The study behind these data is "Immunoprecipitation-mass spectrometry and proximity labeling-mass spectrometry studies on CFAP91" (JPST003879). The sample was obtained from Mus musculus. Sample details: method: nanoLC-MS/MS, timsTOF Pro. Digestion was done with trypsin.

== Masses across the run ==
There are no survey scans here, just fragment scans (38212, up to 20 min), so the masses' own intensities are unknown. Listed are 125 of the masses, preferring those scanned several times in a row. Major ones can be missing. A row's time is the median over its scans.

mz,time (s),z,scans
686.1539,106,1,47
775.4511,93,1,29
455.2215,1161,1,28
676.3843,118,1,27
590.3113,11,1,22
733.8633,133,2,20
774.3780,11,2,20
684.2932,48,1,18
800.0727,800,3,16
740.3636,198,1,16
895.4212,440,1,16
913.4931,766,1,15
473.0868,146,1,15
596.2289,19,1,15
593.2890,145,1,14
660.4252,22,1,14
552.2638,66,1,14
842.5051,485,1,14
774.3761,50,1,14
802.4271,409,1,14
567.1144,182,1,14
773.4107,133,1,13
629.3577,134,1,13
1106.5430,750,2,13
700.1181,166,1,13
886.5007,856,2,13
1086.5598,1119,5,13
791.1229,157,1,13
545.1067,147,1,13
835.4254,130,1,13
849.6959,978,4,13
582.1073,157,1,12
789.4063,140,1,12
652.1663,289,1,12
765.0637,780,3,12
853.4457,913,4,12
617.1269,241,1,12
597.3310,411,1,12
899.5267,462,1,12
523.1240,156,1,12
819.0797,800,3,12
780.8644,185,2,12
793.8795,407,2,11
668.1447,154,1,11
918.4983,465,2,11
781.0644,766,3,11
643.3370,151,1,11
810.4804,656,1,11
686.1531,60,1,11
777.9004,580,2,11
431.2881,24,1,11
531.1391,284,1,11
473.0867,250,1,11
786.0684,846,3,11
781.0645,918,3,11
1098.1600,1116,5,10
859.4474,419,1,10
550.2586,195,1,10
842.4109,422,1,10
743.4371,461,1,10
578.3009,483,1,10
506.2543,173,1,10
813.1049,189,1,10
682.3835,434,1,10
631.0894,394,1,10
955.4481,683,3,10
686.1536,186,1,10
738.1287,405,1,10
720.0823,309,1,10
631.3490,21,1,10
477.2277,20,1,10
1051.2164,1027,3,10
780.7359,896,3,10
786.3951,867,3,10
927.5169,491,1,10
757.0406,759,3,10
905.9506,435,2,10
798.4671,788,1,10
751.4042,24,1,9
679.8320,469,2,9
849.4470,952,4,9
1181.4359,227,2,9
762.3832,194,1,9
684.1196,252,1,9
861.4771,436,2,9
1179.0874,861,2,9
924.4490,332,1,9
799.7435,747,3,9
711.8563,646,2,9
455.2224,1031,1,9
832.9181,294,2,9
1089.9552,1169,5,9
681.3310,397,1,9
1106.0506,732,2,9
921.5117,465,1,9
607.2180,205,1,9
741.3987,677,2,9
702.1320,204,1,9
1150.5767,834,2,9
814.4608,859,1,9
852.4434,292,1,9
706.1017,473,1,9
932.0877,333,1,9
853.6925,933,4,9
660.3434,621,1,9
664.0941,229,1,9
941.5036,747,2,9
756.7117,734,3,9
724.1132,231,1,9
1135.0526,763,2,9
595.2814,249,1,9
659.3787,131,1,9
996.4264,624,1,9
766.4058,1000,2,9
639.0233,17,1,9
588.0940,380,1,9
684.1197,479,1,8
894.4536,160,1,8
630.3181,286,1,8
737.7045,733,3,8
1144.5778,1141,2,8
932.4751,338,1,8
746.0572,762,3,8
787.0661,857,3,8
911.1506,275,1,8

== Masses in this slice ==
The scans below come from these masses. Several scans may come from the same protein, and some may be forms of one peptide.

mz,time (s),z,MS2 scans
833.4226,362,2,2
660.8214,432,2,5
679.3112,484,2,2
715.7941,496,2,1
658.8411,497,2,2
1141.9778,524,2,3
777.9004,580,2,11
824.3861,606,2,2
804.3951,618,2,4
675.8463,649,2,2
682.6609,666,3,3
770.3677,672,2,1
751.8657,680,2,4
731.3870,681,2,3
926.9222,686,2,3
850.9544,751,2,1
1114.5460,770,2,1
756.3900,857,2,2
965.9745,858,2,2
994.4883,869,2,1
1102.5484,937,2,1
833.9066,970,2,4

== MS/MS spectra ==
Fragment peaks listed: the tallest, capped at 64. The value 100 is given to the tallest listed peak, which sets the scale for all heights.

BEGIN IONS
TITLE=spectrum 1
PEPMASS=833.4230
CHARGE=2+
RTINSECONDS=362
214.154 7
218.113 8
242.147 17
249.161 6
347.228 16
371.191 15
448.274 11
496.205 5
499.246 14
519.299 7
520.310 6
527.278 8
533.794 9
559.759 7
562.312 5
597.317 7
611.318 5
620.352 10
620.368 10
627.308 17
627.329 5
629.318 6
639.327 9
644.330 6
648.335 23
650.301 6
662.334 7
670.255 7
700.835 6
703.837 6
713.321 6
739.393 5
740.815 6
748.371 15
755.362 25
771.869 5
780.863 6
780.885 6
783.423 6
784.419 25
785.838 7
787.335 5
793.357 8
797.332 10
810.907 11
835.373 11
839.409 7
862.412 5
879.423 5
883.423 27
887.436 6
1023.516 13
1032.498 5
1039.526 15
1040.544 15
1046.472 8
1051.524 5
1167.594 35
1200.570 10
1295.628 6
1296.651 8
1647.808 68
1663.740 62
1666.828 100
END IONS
Fragment ions: 347.228 y3, 448.274 y4, 620.368 y6, 783.423 y7, 1039.526 y9, 1167.594 y10, 648.335 y11++, 748.371 y13++, 242.147 b2, 371.191 b3, 499.246 b4, 627.308 b5, 755.362 b6, 883.423 b7, 1046.472 b8, 639.327 y11-H2O++, 703.837 y12-H2O++, 1200.570 b10-H2O, 214.154 a2
Sequences that fit:
1) [Carbamidomethyl]-LAEQQQQYTATVTK (probable)
From: Centrosomal protein of 72 kDa (Cep72, Q9D3R3)

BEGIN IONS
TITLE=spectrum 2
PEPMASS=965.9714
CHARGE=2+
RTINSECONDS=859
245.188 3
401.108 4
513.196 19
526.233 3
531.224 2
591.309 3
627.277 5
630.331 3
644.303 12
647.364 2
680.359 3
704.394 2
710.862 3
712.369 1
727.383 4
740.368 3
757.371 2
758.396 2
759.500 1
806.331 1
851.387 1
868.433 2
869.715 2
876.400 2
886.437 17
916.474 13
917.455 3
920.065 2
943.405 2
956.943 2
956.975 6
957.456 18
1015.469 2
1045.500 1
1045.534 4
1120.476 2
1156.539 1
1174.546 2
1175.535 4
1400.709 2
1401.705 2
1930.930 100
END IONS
Fragment ions: 591.309 y5, 704.394 y6, 916.474 y8, 1045.500 y9, 1174.546 y10, 1400.709 y12, 531.224 b4, 644.303 b5, 886.437 b7, 1015.469 b8, 1156.539 y10-H2O, 401.108 b3-NH3, 627.277 b5-NH3, 740.368 b6-NH3, 868.433 b7-H2O, 956.975 prec-H2O++, 957.456 prec-NH3++, 1930.930 prec, 1401.705 y12 13C
Sequences that fit:
1) QC[Carbamidomethyl]ELLLEEPDLDSTIR (probable)
From: Intraflagellar transport protein 140 homolog (Ift140, E9PY46)

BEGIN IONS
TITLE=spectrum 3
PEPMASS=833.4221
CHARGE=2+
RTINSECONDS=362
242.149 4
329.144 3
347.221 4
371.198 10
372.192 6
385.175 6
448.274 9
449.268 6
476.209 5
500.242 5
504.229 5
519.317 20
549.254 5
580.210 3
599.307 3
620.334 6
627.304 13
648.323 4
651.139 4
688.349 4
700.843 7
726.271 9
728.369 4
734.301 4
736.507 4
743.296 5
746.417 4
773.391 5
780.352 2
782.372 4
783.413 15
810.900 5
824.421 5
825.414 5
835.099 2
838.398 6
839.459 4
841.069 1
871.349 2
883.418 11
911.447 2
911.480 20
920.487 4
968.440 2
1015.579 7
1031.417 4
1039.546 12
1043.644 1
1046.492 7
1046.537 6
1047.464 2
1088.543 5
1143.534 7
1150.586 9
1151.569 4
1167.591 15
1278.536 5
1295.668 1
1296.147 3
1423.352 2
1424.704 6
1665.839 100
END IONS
The same precursor as scan 1 and at about the same time. The peaks in common include that scan's b5, b7, b8, y4, y7, y9, y10 and y11++.
Fragment ions: 448.274 y4, 519.317 y5, 783.413 y7, 911.480 y8, 1039.546 y9, 1167.591 y10, 1295.668 y11, 648.323 y11++, 1424.704 y12, 242.149 b2, 371.198 b3, 627.304 b5, 883.418 b7, 1046.492 b8, 1150.586 y10-NH3, 824.421 prec-H2O++, 1665.839 prec, 329.144 internal-AEQ
Sequences that fit:
1) [Carbamidomethyl]-LAEQQQQYTATVTK (favoured)
From: Centrosomal protein of 72 kDa (Cep72, Q9D3R3), if the peptide is right

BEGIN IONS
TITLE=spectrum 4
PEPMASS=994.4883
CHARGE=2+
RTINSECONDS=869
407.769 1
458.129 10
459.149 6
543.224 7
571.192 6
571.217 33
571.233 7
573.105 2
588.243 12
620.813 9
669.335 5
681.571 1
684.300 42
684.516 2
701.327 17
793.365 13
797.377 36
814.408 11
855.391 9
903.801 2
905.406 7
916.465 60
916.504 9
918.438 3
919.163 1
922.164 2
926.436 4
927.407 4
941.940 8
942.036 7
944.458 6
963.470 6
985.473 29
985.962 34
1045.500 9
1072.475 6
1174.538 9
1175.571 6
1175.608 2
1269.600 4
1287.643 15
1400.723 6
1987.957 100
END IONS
Fragment ions: 916.465 y8, 1045.500 y9, 1174.538 y10, 1287.643 y11, 1400.723 y12, 588.243 b4, 701.327 b5, 814.408 b6, 458.129 b3-NH3, 571.217 b4-NH3, 684.300 b5-NH3, 797.377 b6-NH3, 926.436 b7-NH3, 985.473 prec-H2O++, 985.962 prec-NH3++, 1987.957 prec
Sequences that fit:
1) QC[Carbamidomethyl]E[Carbamidomethyl]LLLEEPDLDSTIR (outside chance)
2) [Carbamidomethyl]-QC[Carbamidomethyl]ELLLEEPDLDSTIR (outside chance)
The doubt is over which residue is modified.
From: Intraflagellar transport protein 140 homolog (Ift140, E9PY46), if the peptide is right

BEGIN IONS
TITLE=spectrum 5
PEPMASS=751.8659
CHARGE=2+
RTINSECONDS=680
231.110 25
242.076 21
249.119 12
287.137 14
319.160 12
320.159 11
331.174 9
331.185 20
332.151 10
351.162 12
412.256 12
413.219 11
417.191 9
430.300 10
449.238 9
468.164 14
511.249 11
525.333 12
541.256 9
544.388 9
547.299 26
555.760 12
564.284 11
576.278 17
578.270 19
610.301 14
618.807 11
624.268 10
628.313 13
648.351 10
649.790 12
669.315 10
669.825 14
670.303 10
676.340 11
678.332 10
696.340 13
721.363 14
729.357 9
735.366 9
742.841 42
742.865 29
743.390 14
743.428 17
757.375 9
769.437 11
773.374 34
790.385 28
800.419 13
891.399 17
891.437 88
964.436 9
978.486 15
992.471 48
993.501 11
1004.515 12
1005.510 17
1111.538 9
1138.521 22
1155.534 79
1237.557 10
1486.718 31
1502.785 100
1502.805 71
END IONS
Fragment ions: 547.299 y4, 676.340 y5, 790.385 y6, 891.437 y7, 992.471 y8, 1155.534 y9, 578.270 y9++, 678.332 y11++, 249.119 b2, 511.249 b4, 417.191 y3-NH3, 773.374 y6-NH3, 1138.521 y9-NH3, 1237.557 y10-NH3, 618.807 y10-H2O++, 669.315 y11-H2O++, 669.825 y11-NH3++, 231.110 b2-H2O, 742.865 prec-H2O++
Sequences that fit:
1) FTVYTTNELQMR (secure)
From: Sperm acrosome membrane-associated protein 1 (Spaca1, Q9DA48)

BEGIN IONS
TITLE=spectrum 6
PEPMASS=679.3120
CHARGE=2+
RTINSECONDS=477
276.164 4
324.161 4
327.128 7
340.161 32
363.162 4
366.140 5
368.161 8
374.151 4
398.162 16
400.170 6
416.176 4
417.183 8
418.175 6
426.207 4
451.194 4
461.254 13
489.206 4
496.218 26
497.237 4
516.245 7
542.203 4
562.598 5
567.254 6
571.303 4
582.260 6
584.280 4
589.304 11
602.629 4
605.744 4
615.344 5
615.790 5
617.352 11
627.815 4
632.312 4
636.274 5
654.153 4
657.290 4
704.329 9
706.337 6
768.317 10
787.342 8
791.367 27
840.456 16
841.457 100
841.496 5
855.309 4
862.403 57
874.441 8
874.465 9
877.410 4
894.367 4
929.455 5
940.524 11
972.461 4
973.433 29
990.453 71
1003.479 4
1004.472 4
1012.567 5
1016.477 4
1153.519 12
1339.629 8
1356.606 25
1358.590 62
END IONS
Fragment ions: 461.254 y3, 589.304 y4, 704.329 y5, 791.367 y6, 862.403 y7, 990.453 y8, 1153.519 y9, 368.161 b2, 496.218 b3, 567.254 b4, 972.461 y8-H2O, 973.433 y8-NH3, 636.274 b5-H2O, 340.161 a2
Sequences that fit:
1) [Carbamidomethyl]-FYQASDQWQK (probable)
From: Intraflagellar transport protein 140 homolog (Ift140, E9PY46)

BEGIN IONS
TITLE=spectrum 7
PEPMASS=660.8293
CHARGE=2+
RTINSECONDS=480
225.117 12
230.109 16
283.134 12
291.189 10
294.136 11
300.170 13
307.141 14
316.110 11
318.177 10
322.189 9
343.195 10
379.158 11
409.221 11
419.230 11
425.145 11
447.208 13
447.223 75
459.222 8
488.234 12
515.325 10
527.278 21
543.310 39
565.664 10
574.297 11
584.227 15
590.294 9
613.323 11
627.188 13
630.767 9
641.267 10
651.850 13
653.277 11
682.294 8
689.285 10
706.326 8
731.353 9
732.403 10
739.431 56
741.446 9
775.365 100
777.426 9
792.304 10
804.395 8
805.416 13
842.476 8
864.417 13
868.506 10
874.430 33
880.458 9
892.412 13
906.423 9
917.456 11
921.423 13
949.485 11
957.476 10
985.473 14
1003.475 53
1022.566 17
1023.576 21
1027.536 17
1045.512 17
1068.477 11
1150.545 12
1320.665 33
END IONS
Fragment ions: 574.297 y5, 775.365 y8, 874.430 y9, 1003.475 y10, 1150.545 y11, 318.177 b2, 447.223 b3, 1045.512 b10, 459.222 y4-H2O, 985.473 y10-H2O, 300.170 b2-H2O, 419.230 a3
Sequences that fit:
1) [Carbamidomethyl]-LFEVGGSPSNTR (probable)
From: Serine/threonine-protein phosphatase 2B catalytic subunit gamma isoform (Ppp3cc, P48455)

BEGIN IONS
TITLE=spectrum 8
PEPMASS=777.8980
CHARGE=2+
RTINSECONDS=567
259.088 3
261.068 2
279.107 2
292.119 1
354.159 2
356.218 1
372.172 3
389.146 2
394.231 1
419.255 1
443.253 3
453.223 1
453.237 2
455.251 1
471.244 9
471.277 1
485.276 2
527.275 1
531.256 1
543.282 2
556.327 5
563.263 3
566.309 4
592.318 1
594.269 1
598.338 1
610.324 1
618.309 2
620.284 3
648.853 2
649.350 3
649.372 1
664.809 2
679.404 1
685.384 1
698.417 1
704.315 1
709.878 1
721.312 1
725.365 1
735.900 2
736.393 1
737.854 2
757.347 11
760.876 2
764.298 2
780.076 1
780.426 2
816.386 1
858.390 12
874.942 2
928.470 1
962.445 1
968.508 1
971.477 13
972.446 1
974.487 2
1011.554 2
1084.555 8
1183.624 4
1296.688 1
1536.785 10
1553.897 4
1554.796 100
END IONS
Fragment ions: 563.263 y5, 620.284 y6, 757.347 y7, 858.390 y8, 971.477 y9, 1084.555 y10, 1183.624 y11, 592.318 y11++, 1296.688 y12, 648.853 y12++, 259.088 b2, 372.172 b3, 471.244 b4, 354.159 b3-H2O, 453.237 b4-H2O, 566.309 b5-H2O, 679.404 b6-H2O, 1554.796 prec
Sequences that fit:
1) EEIVLLTHGDSVDK (secure)
From: GMP synthase [glutamine-hydrolyzing] (Gmps, Q3THK7)

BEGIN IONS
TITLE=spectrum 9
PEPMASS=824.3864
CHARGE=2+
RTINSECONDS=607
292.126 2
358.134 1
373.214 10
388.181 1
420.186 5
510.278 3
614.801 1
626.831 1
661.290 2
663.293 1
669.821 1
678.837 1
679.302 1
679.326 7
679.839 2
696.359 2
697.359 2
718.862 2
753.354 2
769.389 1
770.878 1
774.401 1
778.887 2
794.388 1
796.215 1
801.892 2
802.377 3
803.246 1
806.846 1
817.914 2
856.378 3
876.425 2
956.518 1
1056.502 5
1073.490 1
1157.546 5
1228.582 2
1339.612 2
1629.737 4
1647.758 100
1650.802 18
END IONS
Fragment ions: 373.214 y3, 510.278 y4, 696.359 y5, 856.378 y6, 1056.502 y8, 1157.546 y9, 1228.582 y10, 614.801 y10++, 678.837 y11++, 292.126 b2, 420.186 b3, 679.302 b6, 679.326 y5-NH3, 1339.612 y11-NH3, 669.821 y11-H2O++, 661.290 b6-H2O, 1647.758 prec, 388.181 internal-QATS
Sequences that fit:
1) [Carbamidomethyl]-SFQATSLC[Carbamidomethyl]WHPTR (favoured)
From: Intraflagellar transport protein 140 homolog (Ift140, E9PY46), if the peptide is right

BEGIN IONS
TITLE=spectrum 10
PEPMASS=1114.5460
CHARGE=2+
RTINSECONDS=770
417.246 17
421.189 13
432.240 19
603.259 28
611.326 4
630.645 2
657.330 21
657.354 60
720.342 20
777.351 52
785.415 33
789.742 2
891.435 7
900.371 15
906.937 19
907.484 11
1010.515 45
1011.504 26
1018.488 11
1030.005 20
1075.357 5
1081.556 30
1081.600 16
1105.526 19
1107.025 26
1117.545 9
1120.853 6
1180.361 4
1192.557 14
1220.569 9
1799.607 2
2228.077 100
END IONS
Fragment ions: 432.240 y4, 657.354 y6, 785.415 y7, 1010.515 y10, 1081.556 y11, 417.246 b3, 777.351 b6, 1018.488 b8, 1105.526 prec-H2O++, 2228.077 prec
Sequences that fit:
1) [Carbamidomethyl]-LFVC[Carbamidomethyl]EALQEAPGAQPQAVDK (uncertain)
From: Intraflagellar transport protein 140 homolog (Ift140, E9PY46), if the peptide is right

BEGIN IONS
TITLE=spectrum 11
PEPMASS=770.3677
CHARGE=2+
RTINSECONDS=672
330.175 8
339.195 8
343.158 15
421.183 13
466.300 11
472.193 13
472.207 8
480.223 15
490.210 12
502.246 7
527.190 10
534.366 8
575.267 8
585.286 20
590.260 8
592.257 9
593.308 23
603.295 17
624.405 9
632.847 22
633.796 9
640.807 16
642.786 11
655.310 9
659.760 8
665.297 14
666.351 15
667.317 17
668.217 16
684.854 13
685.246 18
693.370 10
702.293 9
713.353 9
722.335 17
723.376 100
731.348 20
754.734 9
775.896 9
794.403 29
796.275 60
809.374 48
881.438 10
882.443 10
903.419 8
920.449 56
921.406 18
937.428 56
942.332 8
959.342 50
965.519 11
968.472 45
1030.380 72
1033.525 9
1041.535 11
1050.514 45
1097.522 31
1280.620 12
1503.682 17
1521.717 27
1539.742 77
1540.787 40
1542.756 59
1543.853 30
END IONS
Fragment ions: 480.223 y4, 593.308 y5, 722.335 y6, 809.374 y7, 937.428 y8, 1050.514 y9, 1280.620 y11, 640.807 y11++, 490.210 b5, 603.295 b6, 731.348 b7, 667.317 y12-H2O++, 343.158 b4-H2O, 472.207 b5-H2O, 585.286 b6-H2O, 713.353 b7-H2O
Sequences that fit:
1) TSATEIQSELSSMR (probable)
From: Sperm acrosome membrane-associated protein 1 (Spaca1, Q9DA48)

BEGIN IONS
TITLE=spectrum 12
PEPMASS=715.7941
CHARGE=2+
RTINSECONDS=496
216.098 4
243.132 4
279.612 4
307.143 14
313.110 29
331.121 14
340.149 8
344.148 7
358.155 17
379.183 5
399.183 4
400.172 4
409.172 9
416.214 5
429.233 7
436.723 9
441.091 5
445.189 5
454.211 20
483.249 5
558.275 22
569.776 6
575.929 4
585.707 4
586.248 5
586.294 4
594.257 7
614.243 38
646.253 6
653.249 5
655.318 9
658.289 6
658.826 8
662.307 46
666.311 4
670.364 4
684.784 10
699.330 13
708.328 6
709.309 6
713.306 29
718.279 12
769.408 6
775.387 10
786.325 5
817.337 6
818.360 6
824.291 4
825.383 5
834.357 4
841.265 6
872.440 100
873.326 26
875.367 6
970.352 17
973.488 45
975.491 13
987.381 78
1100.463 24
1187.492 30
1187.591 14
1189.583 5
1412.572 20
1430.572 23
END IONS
Fragment ions: 307.143 y2, 454.211 y3, 614.243 y4, 713.306 y5, 873.326 y6, 987.381 y7, 1100.463 y8, 1187.492 y9, 594.257 y9++, 331.121 b3, 718.279 b6, 817.337 b7, 970.352 y7-NH3, 313.110 b3-H2O, 216.098 a2, 1430.572 prec
Sequences that fit:
1) [Carbamidomethyl]-GESINC[Carbamidomethyl]VC[Carbamidomethyl]FC[Carbamidomethyl]K (favoured)
From: Intraflagellar transport protein 140 homolog (Ift140, E9PY46), if the peptide is right

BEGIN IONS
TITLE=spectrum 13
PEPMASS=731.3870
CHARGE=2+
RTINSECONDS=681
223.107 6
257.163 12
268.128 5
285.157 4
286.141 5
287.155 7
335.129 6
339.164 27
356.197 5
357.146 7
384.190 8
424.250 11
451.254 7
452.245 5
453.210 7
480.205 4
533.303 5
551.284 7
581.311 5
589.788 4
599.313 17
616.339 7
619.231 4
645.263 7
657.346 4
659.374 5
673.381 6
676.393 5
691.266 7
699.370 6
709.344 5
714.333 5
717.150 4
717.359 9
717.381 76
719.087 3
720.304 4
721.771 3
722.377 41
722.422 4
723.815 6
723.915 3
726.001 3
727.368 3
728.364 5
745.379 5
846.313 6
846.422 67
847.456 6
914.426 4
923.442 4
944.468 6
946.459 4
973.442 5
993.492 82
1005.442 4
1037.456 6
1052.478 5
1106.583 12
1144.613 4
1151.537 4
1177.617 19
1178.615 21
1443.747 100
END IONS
Fragment ions: nothing assigned
Sequences that fit: not identified

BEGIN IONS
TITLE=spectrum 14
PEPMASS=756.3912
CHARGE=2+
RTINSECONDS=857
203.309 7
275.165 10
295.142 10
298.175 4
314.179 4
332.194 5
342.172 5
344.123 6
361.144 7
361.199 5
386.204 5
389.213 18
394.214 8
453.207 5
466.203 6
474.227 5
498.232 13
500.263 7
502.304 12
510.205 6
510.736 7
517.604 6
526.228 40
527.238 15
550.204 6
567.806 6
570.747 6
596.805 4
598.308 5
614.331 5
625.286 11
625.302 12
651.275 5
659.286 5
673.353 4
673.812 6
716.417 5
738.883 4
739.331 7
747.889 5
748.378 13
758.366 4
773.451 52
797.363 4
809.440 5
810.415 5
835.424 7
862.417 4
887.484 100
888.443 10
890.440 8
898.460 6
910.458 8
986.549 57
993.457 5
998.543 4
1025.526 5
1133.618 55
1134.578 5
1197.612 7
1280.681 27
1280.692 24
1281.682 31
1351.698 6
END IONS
Fragment ions: 275.165 y2, 332.194 y3, 389.213 y4, 502.304 y5, 716.417 y7, 773.451 y8, 887.484 y9, 986.549 y10, 1133.618 y11, 1280.692 y12, 526.228 b4, 625.302 b5, 739.331 b6, 314.179 y3-H2O, 361.144 b3-H2O, 993.457 b9-NH3, 498.232 a4, 747.889 prec-NH3++, 295.142 internal-FF, 386.204 internal-NGLT
Sequences that fit:
1) [Carbamidomethyl]-SSFFVNGLTLGGQK (favoured)
From: Profilin-1 (Pfn1, P62962), if the peptide is right

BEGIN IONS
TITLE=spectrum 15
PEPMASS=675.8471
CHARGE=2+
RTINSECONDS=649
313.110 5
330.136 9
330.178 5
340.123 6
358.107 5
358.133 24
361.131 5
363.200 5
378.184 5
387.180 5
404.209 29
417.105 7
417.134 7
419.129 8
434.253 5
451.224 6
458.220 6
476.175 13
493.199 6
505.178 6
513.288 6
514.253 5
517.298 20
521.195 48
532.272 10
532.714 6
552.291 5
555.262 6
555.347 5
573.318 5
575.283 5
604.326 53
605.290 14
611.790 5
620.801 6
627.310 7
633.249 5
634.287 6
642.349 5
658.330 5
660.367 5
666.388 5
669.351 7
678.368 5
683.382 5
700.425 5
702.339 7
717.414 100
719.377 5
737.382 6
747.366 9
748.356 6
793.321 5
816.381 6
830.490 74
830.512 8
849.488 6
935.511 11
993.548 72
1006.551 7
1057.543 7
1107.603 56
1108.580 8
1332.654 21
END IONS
Fragment ions: 404.209 y3, 517.298 y4, 604.326 y5, 717.414 y6, 830.490 y7, 993.548 y8, 1107.603 y9, 358.133 b3, 521.195 b4, 634.287 b5, 747.366 b6, 387.180 y3-NH3, 340.123 b3-H2O, 816.381 b7-H2O, 1057.543 b9-H2O, 330.136 a3, 493.199 a4, 458.220 internal-SLQE
Sequences that fit:
1) [Carbamidomethyl]-GENYILSLQEK (favoured)
2) GE[Carbamidomethyl]NYILSLQEK (outside chance)
The doubt is over which residue is modified.
From: Intraflagellar transport protein 140 homolog (Ift140, E9PY46), if the peptide is right

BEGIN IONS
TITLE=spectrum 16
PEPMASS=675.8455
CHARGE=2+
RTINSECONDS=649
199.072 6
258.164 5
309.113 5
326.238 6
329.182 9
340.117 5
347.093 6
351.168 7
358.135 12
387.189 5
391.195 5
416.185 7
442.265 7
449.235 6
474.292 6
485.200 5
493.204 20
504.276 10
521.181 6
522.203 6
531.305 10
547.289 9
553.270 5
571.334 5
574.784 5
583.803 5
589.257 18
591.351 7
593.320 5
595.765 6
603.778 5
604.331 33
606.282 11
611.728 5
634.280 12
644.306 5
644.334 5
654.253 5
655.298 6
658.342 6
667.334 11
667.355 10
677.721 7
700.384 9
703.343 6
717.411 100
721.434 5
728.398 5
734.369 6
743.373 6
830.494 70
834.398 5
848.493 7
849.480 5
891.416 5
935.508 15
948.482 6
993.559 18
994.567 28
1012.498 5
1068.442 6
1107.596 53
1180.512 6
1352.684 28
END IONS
Fragment ions: 604.331 y5, 717.411 y6, 830.494 y7, 993.559 y8, 1107.596 y9, 358.135 b3, 634.280 b5, 834.398 b7, 387.189 y3-NH3, 700.384 y6-NH3, 606.282 a5, 667.334 prec-NH3++, 329.182 internal-SLQ, 391.195 internal-NYI, 442.265 internal-LSLQ
Sequences that fit:
1) [Carbamidomethyl]-GENYILSLQEK (uncertain)
2) GE[Carbamidomethyl]NYILSLQEK (outside chance)
The doubt is over which residue is modified.
From: Intraflagellar transport protein 140 homolog (Ift140, E9PY46), if the peptide is right

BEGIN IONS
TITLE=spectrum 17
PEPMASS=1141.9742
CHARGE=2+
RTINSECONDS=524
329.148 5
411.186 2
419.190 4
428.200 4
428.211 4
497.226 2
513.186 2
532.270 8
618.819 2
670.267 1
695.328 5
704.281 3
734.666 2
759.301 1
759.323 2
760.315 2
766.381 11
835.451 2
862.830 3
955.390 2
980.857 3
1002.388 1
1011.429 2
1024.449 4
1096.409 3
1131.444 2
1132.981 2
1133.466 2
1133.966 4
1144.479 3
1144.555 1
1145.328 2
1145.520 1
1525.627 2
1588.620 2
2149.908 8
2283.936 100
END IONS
Fragment ions: 419.190 y3, 532.270 y4, 695.328 y5, 766.381 y6, 1024.449 y8, 329.148 b3, 428.211 b4, 759.323 b7, 1002.388 b10, 1588.620 b15, 2149.908 b19, 411.186 b4-NH3, 497.226 b5-H2O, 1132.981 prec-H2O++, 1133.466 prec-NH3++, 1133.966 prec-NH3++ 13C
Sequences that fit:
1) AQEVSDEGADQEEEAYLRED (secure)
From: Diablo IAP-binding mitochondrial protein (Diablo, Q9JIQ3)

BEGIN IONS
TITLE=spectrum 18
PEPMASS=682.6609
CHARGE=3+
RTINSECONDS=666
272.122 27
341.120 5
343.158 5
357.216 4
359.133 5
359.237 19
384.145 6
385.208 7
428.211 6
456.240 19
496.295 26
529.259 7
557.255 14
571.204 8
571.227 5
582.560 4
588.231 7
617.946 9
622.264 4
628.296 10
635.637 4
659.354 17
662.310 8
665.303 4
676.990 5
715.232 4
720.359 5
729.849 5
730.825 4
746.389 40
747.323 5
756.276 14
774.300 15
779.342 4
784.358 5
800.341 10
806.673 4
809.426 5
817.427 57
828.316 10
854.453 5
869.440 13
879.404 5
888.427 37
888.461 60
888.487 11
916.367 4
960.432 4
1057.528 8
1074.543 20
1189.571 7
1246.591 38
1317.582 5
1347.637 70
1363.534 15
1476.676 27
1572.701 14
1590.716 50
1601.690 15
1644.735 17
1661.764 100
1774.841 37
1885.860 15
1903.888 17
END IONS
Fragment ions: 359.237 y3, 496.295 y4, 659.354 y5, 746.389 y6, 817.427 y7, 888.461 y8, 1074.543 y9, 1189.571 y10, 1246.591 y11, 1347.637 y12, 1476.676 y13, 1590.716 y14, 1661.764 y15, 1774.841 y16, 1903.888 y17, 272.122 b3, 385.208 b4, 456.240 b5, 529.259 y9-NH3++, 1572.701 y14-H2O, 1644.735 y15-NH3, 879.404 y16-NH3++, 1885.860 y17-H2O, 359.133 internal-GDW, 428.211 internal-EIAN
Sequences that fit:
1) AAEIANETGDWAASYHLAR (secure)
From: Intraflagellar transport protein 140 homolog (Ift140, E9PY46)

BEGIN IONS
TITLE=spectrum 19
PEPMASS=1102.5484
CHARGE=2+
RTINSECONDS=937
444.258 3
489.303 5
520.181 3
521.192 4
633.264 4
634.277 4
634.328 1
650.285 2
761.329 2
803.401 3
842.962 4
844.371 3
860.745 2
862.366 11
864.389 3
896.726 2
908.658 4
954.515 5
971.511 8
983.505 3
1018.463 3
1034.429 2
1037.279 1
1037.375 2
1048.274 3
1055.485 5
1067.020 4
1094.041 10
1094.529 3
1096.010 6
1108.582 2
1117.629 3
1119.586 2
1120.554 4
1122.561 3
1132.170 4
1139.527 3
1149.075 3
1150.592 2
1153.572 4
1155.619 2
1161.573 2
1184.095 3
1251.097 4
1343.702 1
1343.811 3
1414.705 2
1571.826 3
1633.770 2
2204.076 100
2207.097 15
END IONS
Fragment ions: 489.303 y4, 1571.826 y14, 842.962 y15++, 971.511 y17++, 520.181 b4, 633.264 b5, 761.329 b6, 862.366 b7, 844.371 b7-H2O, 1094.041 prec-NH3++, 2204.076 prec
Sequences that fit:
1) DM[Oxidation]WALQTPTELEGNITQIK (probable)
From: Intraflagellar transport protein 140 homolog (Ift140, E9PY46)

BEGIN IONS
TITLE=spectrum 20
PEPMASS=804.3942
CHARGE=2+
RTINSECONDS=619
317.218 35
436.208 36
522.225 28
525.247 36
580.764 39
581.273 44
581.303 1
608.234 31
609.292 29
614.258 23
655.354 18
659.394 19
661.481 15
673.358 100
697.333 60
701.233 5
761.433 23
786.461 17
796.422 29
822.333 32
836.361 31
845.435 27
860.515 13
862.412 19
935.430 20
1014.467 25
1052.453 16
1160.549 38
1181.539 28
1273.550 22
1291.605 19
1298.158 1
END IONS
Fragment ions: 317.218 y3, 673.358 y6, 786.461 y7, 522.225 b5, 822.333 b7, 935.430 b8, 1160.549 b10, 580.764 b10++, 1014.467 b9-H2O, 1273.550 b11-H2O
Sequences that fit:
1) VDSGYYHIPQMVAK (probable)
From: Intraflagellar transport protein 140 homolog (Ift140, E9PY46)

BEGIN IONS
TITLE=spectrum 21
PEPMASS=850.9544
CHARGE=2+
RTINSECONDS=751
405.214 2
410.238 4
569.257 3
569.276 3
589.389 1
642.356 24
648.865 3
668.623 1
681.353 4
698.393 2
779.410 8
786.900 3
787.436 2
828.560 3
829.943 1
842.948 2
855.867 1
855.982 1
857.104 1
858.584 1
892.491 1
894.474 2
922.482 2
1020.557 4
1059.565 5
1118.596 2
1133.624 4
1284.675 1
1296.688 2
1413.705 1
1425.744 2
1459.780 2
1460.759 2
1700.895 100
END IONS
Fragment ions: 642.356 y5, 779.410 y6, 892.491 y7, 1020.557 y8, 1133.624 y9, 1296.688 y10, 648.865 y10++, 1459.780 y11, 405.214 b3, 681.353 b5, 1059.565 b8, 1284.675 b10, 1413.705 b11
Sequences that fit:
1) [Carbamidomethyl]-ALYYLQIHPQELR (favoured)
From: DNA damage-binding protein 1 (Ddb1, Q3U1J4), if the peptide is right

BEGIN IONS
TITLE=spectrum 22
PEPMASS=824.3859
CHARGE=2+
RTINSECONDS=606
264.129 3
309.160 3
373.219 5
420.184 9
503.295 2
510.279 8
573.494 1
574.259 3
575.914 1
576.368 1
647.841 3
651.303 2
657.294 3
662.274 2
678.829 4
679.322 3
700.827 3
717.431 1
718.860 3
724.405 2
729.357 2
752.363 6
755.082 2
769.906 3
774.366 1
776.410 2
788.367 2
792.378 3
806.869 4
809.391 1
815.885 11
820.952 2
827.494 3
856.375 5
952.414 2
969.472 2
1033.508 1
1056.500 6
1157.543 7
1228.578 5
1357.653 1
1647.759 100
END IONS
Fragment ions: 373.219 y3, 510.279 y4, 856.375 y6, 969.472 y7, 1056.500 y8, 1157.543 y9, 1228.578 y10, 678.829 y11++, 752.363 y12++, 420.184 b3, 792.378 b7, 952.414 b8, 679.322 y5-NH3, 574.259 b5-H2O, 662.274 b6-NH3, 774.366 b7-H2O, 264.129 a2, 815.885 prec-NH3++, 1647.759 prec
Sequences that fit:
1) [Carbamidomethyl]-SFQATSLC[Carbamidomethyl]WHPTR (probable)
From: Intraflagellar transport protein 140 homolog (Ift140, E9PY46)

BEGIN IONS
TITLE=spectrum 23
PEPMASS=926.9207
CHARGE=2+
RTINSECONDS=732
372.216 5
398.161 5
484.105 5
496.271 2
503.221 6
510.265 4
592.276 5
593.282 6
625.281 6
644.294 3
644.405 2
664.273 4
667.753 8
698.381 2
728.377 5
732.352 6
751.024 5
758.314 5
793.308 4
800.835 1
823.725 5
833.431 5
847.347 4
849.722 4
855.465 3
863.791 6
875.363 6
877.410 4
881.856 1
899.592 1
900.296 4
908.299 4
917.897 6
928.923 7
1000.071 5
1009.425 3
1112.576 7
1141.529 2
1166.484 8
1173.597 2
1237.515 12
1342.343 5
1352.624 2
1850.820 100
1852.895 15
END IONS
Fragment ions: 592.276 y5, 877.410 y8, 1166.484 y10, 1237.515 y11, 732.352 y13++, 503.221 b4, 847.347 b7, 917.897 prec-H2O++
Sequences that fit:
1) EEMLLAC[Carbamidomethyl]EGDIGTC[Carbamidomethyl]VR (probable)
From: Adipose-secreted signaling protein (Adissp, Q9D1K7)

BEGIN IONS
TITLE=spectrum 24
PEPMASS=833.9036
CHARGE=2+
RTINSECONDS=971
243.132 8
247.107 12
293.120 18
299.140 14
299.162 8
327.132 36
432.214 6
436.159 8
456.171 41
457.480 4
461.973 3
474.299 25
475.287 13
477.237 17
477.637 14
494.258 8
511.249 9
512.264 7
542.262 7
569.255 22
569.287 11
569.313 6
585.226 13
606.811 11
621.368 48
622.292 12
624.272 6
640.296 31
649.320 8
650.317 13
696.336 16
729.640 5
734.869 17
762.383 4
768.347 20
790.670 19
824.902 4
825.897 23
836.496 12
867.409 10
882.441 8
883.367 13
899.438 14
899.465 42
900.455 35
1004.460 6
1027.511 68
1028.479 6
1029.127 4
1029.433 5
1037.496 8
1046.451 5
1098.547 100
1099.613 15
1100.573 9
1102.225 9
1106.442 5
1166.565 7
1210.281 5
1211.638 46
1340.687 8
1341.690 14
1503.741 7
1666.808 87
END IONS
Fragment ions: 474.299 y4, 621.368 y5, 899.465 y7, 1027.511 y8, 1098.547 y9, 1211.638 y10, 1340.687 y11, 1503.741 y12, 327.132 b2, 456.171 b3, 569.255 b4, 640.296 b5, 768.347 b6, 883.367 b7, 1046.451 b8, 882.441 y7-NH3, 622.292 b5-H2O, 1029.433 b8-NH3, 299.140 a2, 824.902 prec-H2O++, 1666.808 prec, 243.132 internal-EL, 511.249 internal-YFSL
Sequences that fit:
1) YYELAQDYFSLVR (secure)
From: Intraflagellar transport protein 140 homolog (Ift140, E9PY46)

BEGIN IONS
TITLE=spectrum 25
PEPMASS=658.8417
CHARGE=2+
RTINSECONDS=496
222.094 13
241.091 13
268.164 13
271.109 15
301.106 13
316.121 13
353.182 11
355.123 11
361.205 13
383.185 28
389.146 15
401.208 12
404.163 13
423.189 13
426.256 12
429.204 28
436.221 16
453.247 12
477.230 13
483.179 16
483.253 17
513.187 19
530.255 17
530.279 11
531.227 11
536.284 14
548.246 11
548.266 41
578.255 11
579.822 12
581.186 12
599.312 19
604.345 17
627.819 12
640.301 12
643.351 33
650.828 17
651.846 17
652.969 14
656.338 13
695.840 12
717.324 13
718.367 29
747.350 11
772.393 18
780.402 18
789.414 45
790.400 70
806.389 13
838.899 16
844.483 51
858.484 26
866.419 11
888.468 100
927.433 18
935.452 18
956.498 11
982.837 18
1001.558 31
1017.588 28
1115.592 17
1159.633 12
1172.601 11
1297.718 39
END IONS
Fragment ions: 477.230 y4, 548.266 y5, 718.367 y7, 789.414 y8, 888.468 y9, 1001.558 y10, 1115.592 y11, 316.121 b3, 429.204 b4, 599.312 b6, 656.338 b7, 530.255 y5-H2O, 643.351 y6-H2O, 772.393 y8-NH3, 436.221 y9-NH3++
Sequences that fit:
1) [Carbamidomethyl]-SGNIVAGIANESK (favoured)
From: GMP synthase [glutamine-hydrolyzing] (Gmps, Q3THK7), if the peptide is right

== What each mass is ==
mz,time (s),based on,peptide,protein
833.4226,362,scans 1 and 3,[Carbamidomethyl]-LAEQQQQYTATVTK,Cep72
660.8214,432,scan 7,[Carbamidomethyl]-LFEVGGSPSNTR,Ppp3cc
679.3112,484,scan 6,[Carbamidomethyl]-FYQASDQWQK,Ift140
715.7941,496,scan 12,[Carbamidomethyl]-GESINC[Carbamidomethyl]VC[Carbamidomethyl]FC[Carbamidomethyl]K (uncertain),"Ift140, if the peptide is right"
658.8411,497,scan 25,[Carbamidomethyl]-SGNIVAGIANESK (uncertain),"Gmps, if the peptide is right"
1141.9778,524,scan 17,AQEVSDEGADQEEEAYLRED,Diablo
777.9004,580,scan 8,EEIVLLTHGDSVDK,Gmps
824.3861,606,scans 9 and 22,[Carbamidomethyl]-SFQATSLC[Carbamidomethyl]WHPTR,Ift140
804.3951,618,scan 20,VDSGYYHIPQMVAK,Ift140
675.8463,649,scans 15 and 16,[Carbamidomethyl]-GENYILSLQEK (uncertain),"Ift140, if the peptide is right"
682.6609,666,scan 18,AAEIANETGDWAASYHLAR,Ift140
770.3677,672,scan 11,TSATEIQSELSSMR,Spaca1
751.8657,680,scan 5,FTVYTTNELQMR,Spaca1
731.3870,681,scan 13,unlabelled,-
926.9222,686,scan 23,EEMLLAC[Carbamidomethyl]EGDIGTC[Carbamidomethyl]VR,Adissp
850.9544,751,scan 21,[Carbamidomethyl]-ALYYLQIHPQELR (uncertain),"Ddb1, if the peptide is right"
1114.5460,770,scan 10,[Carbamidomethyl]-LFVC[Carbamidomethyl]EALQEAPGAQPQAVDK (only a guess),"Ift140, if the peptide is right"
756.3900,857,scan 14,[Carbamidomethyl]-SSFFVNGLTLGGQK (uncertain),"Pfn1, if the peptide is right"
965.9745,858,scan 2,QC[Carbamidomethyl]ELLLEEPDLDSTIR,Ift140
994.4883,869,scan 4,QC[Carbamidomethyl]E[Carbamidomethyl]LLLEEPDLDSTIR (only a guess),"Ift140, if the peptide is right"
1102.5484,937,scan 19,DM[Oxidation]WALQTPTELEGNITQIK,Ift140
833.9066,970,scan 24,YYELAQDYFSLVR,Ift140

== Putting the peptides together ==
- Scans 2, 6, 18, 19, 20, 22 and 24: 7 peptides of Intraflagellar transport protein 140 homolog (Ift140, E9PY46). These scans cover residues 61-73, 367-385, 744-757, 879-888, 978-990, 1001-1019 and 1360-1375 of its 1464 residues. Scans 4, 9, 10, 12, 15 and 16 may belong here too.
- Scans 5 and 11: 2 peptides of Sperm acrosome membrane-associated protein 1 (Spaca1, Q9DA48). These scans cover residues 207-218 and 265-278 of its 305 residues.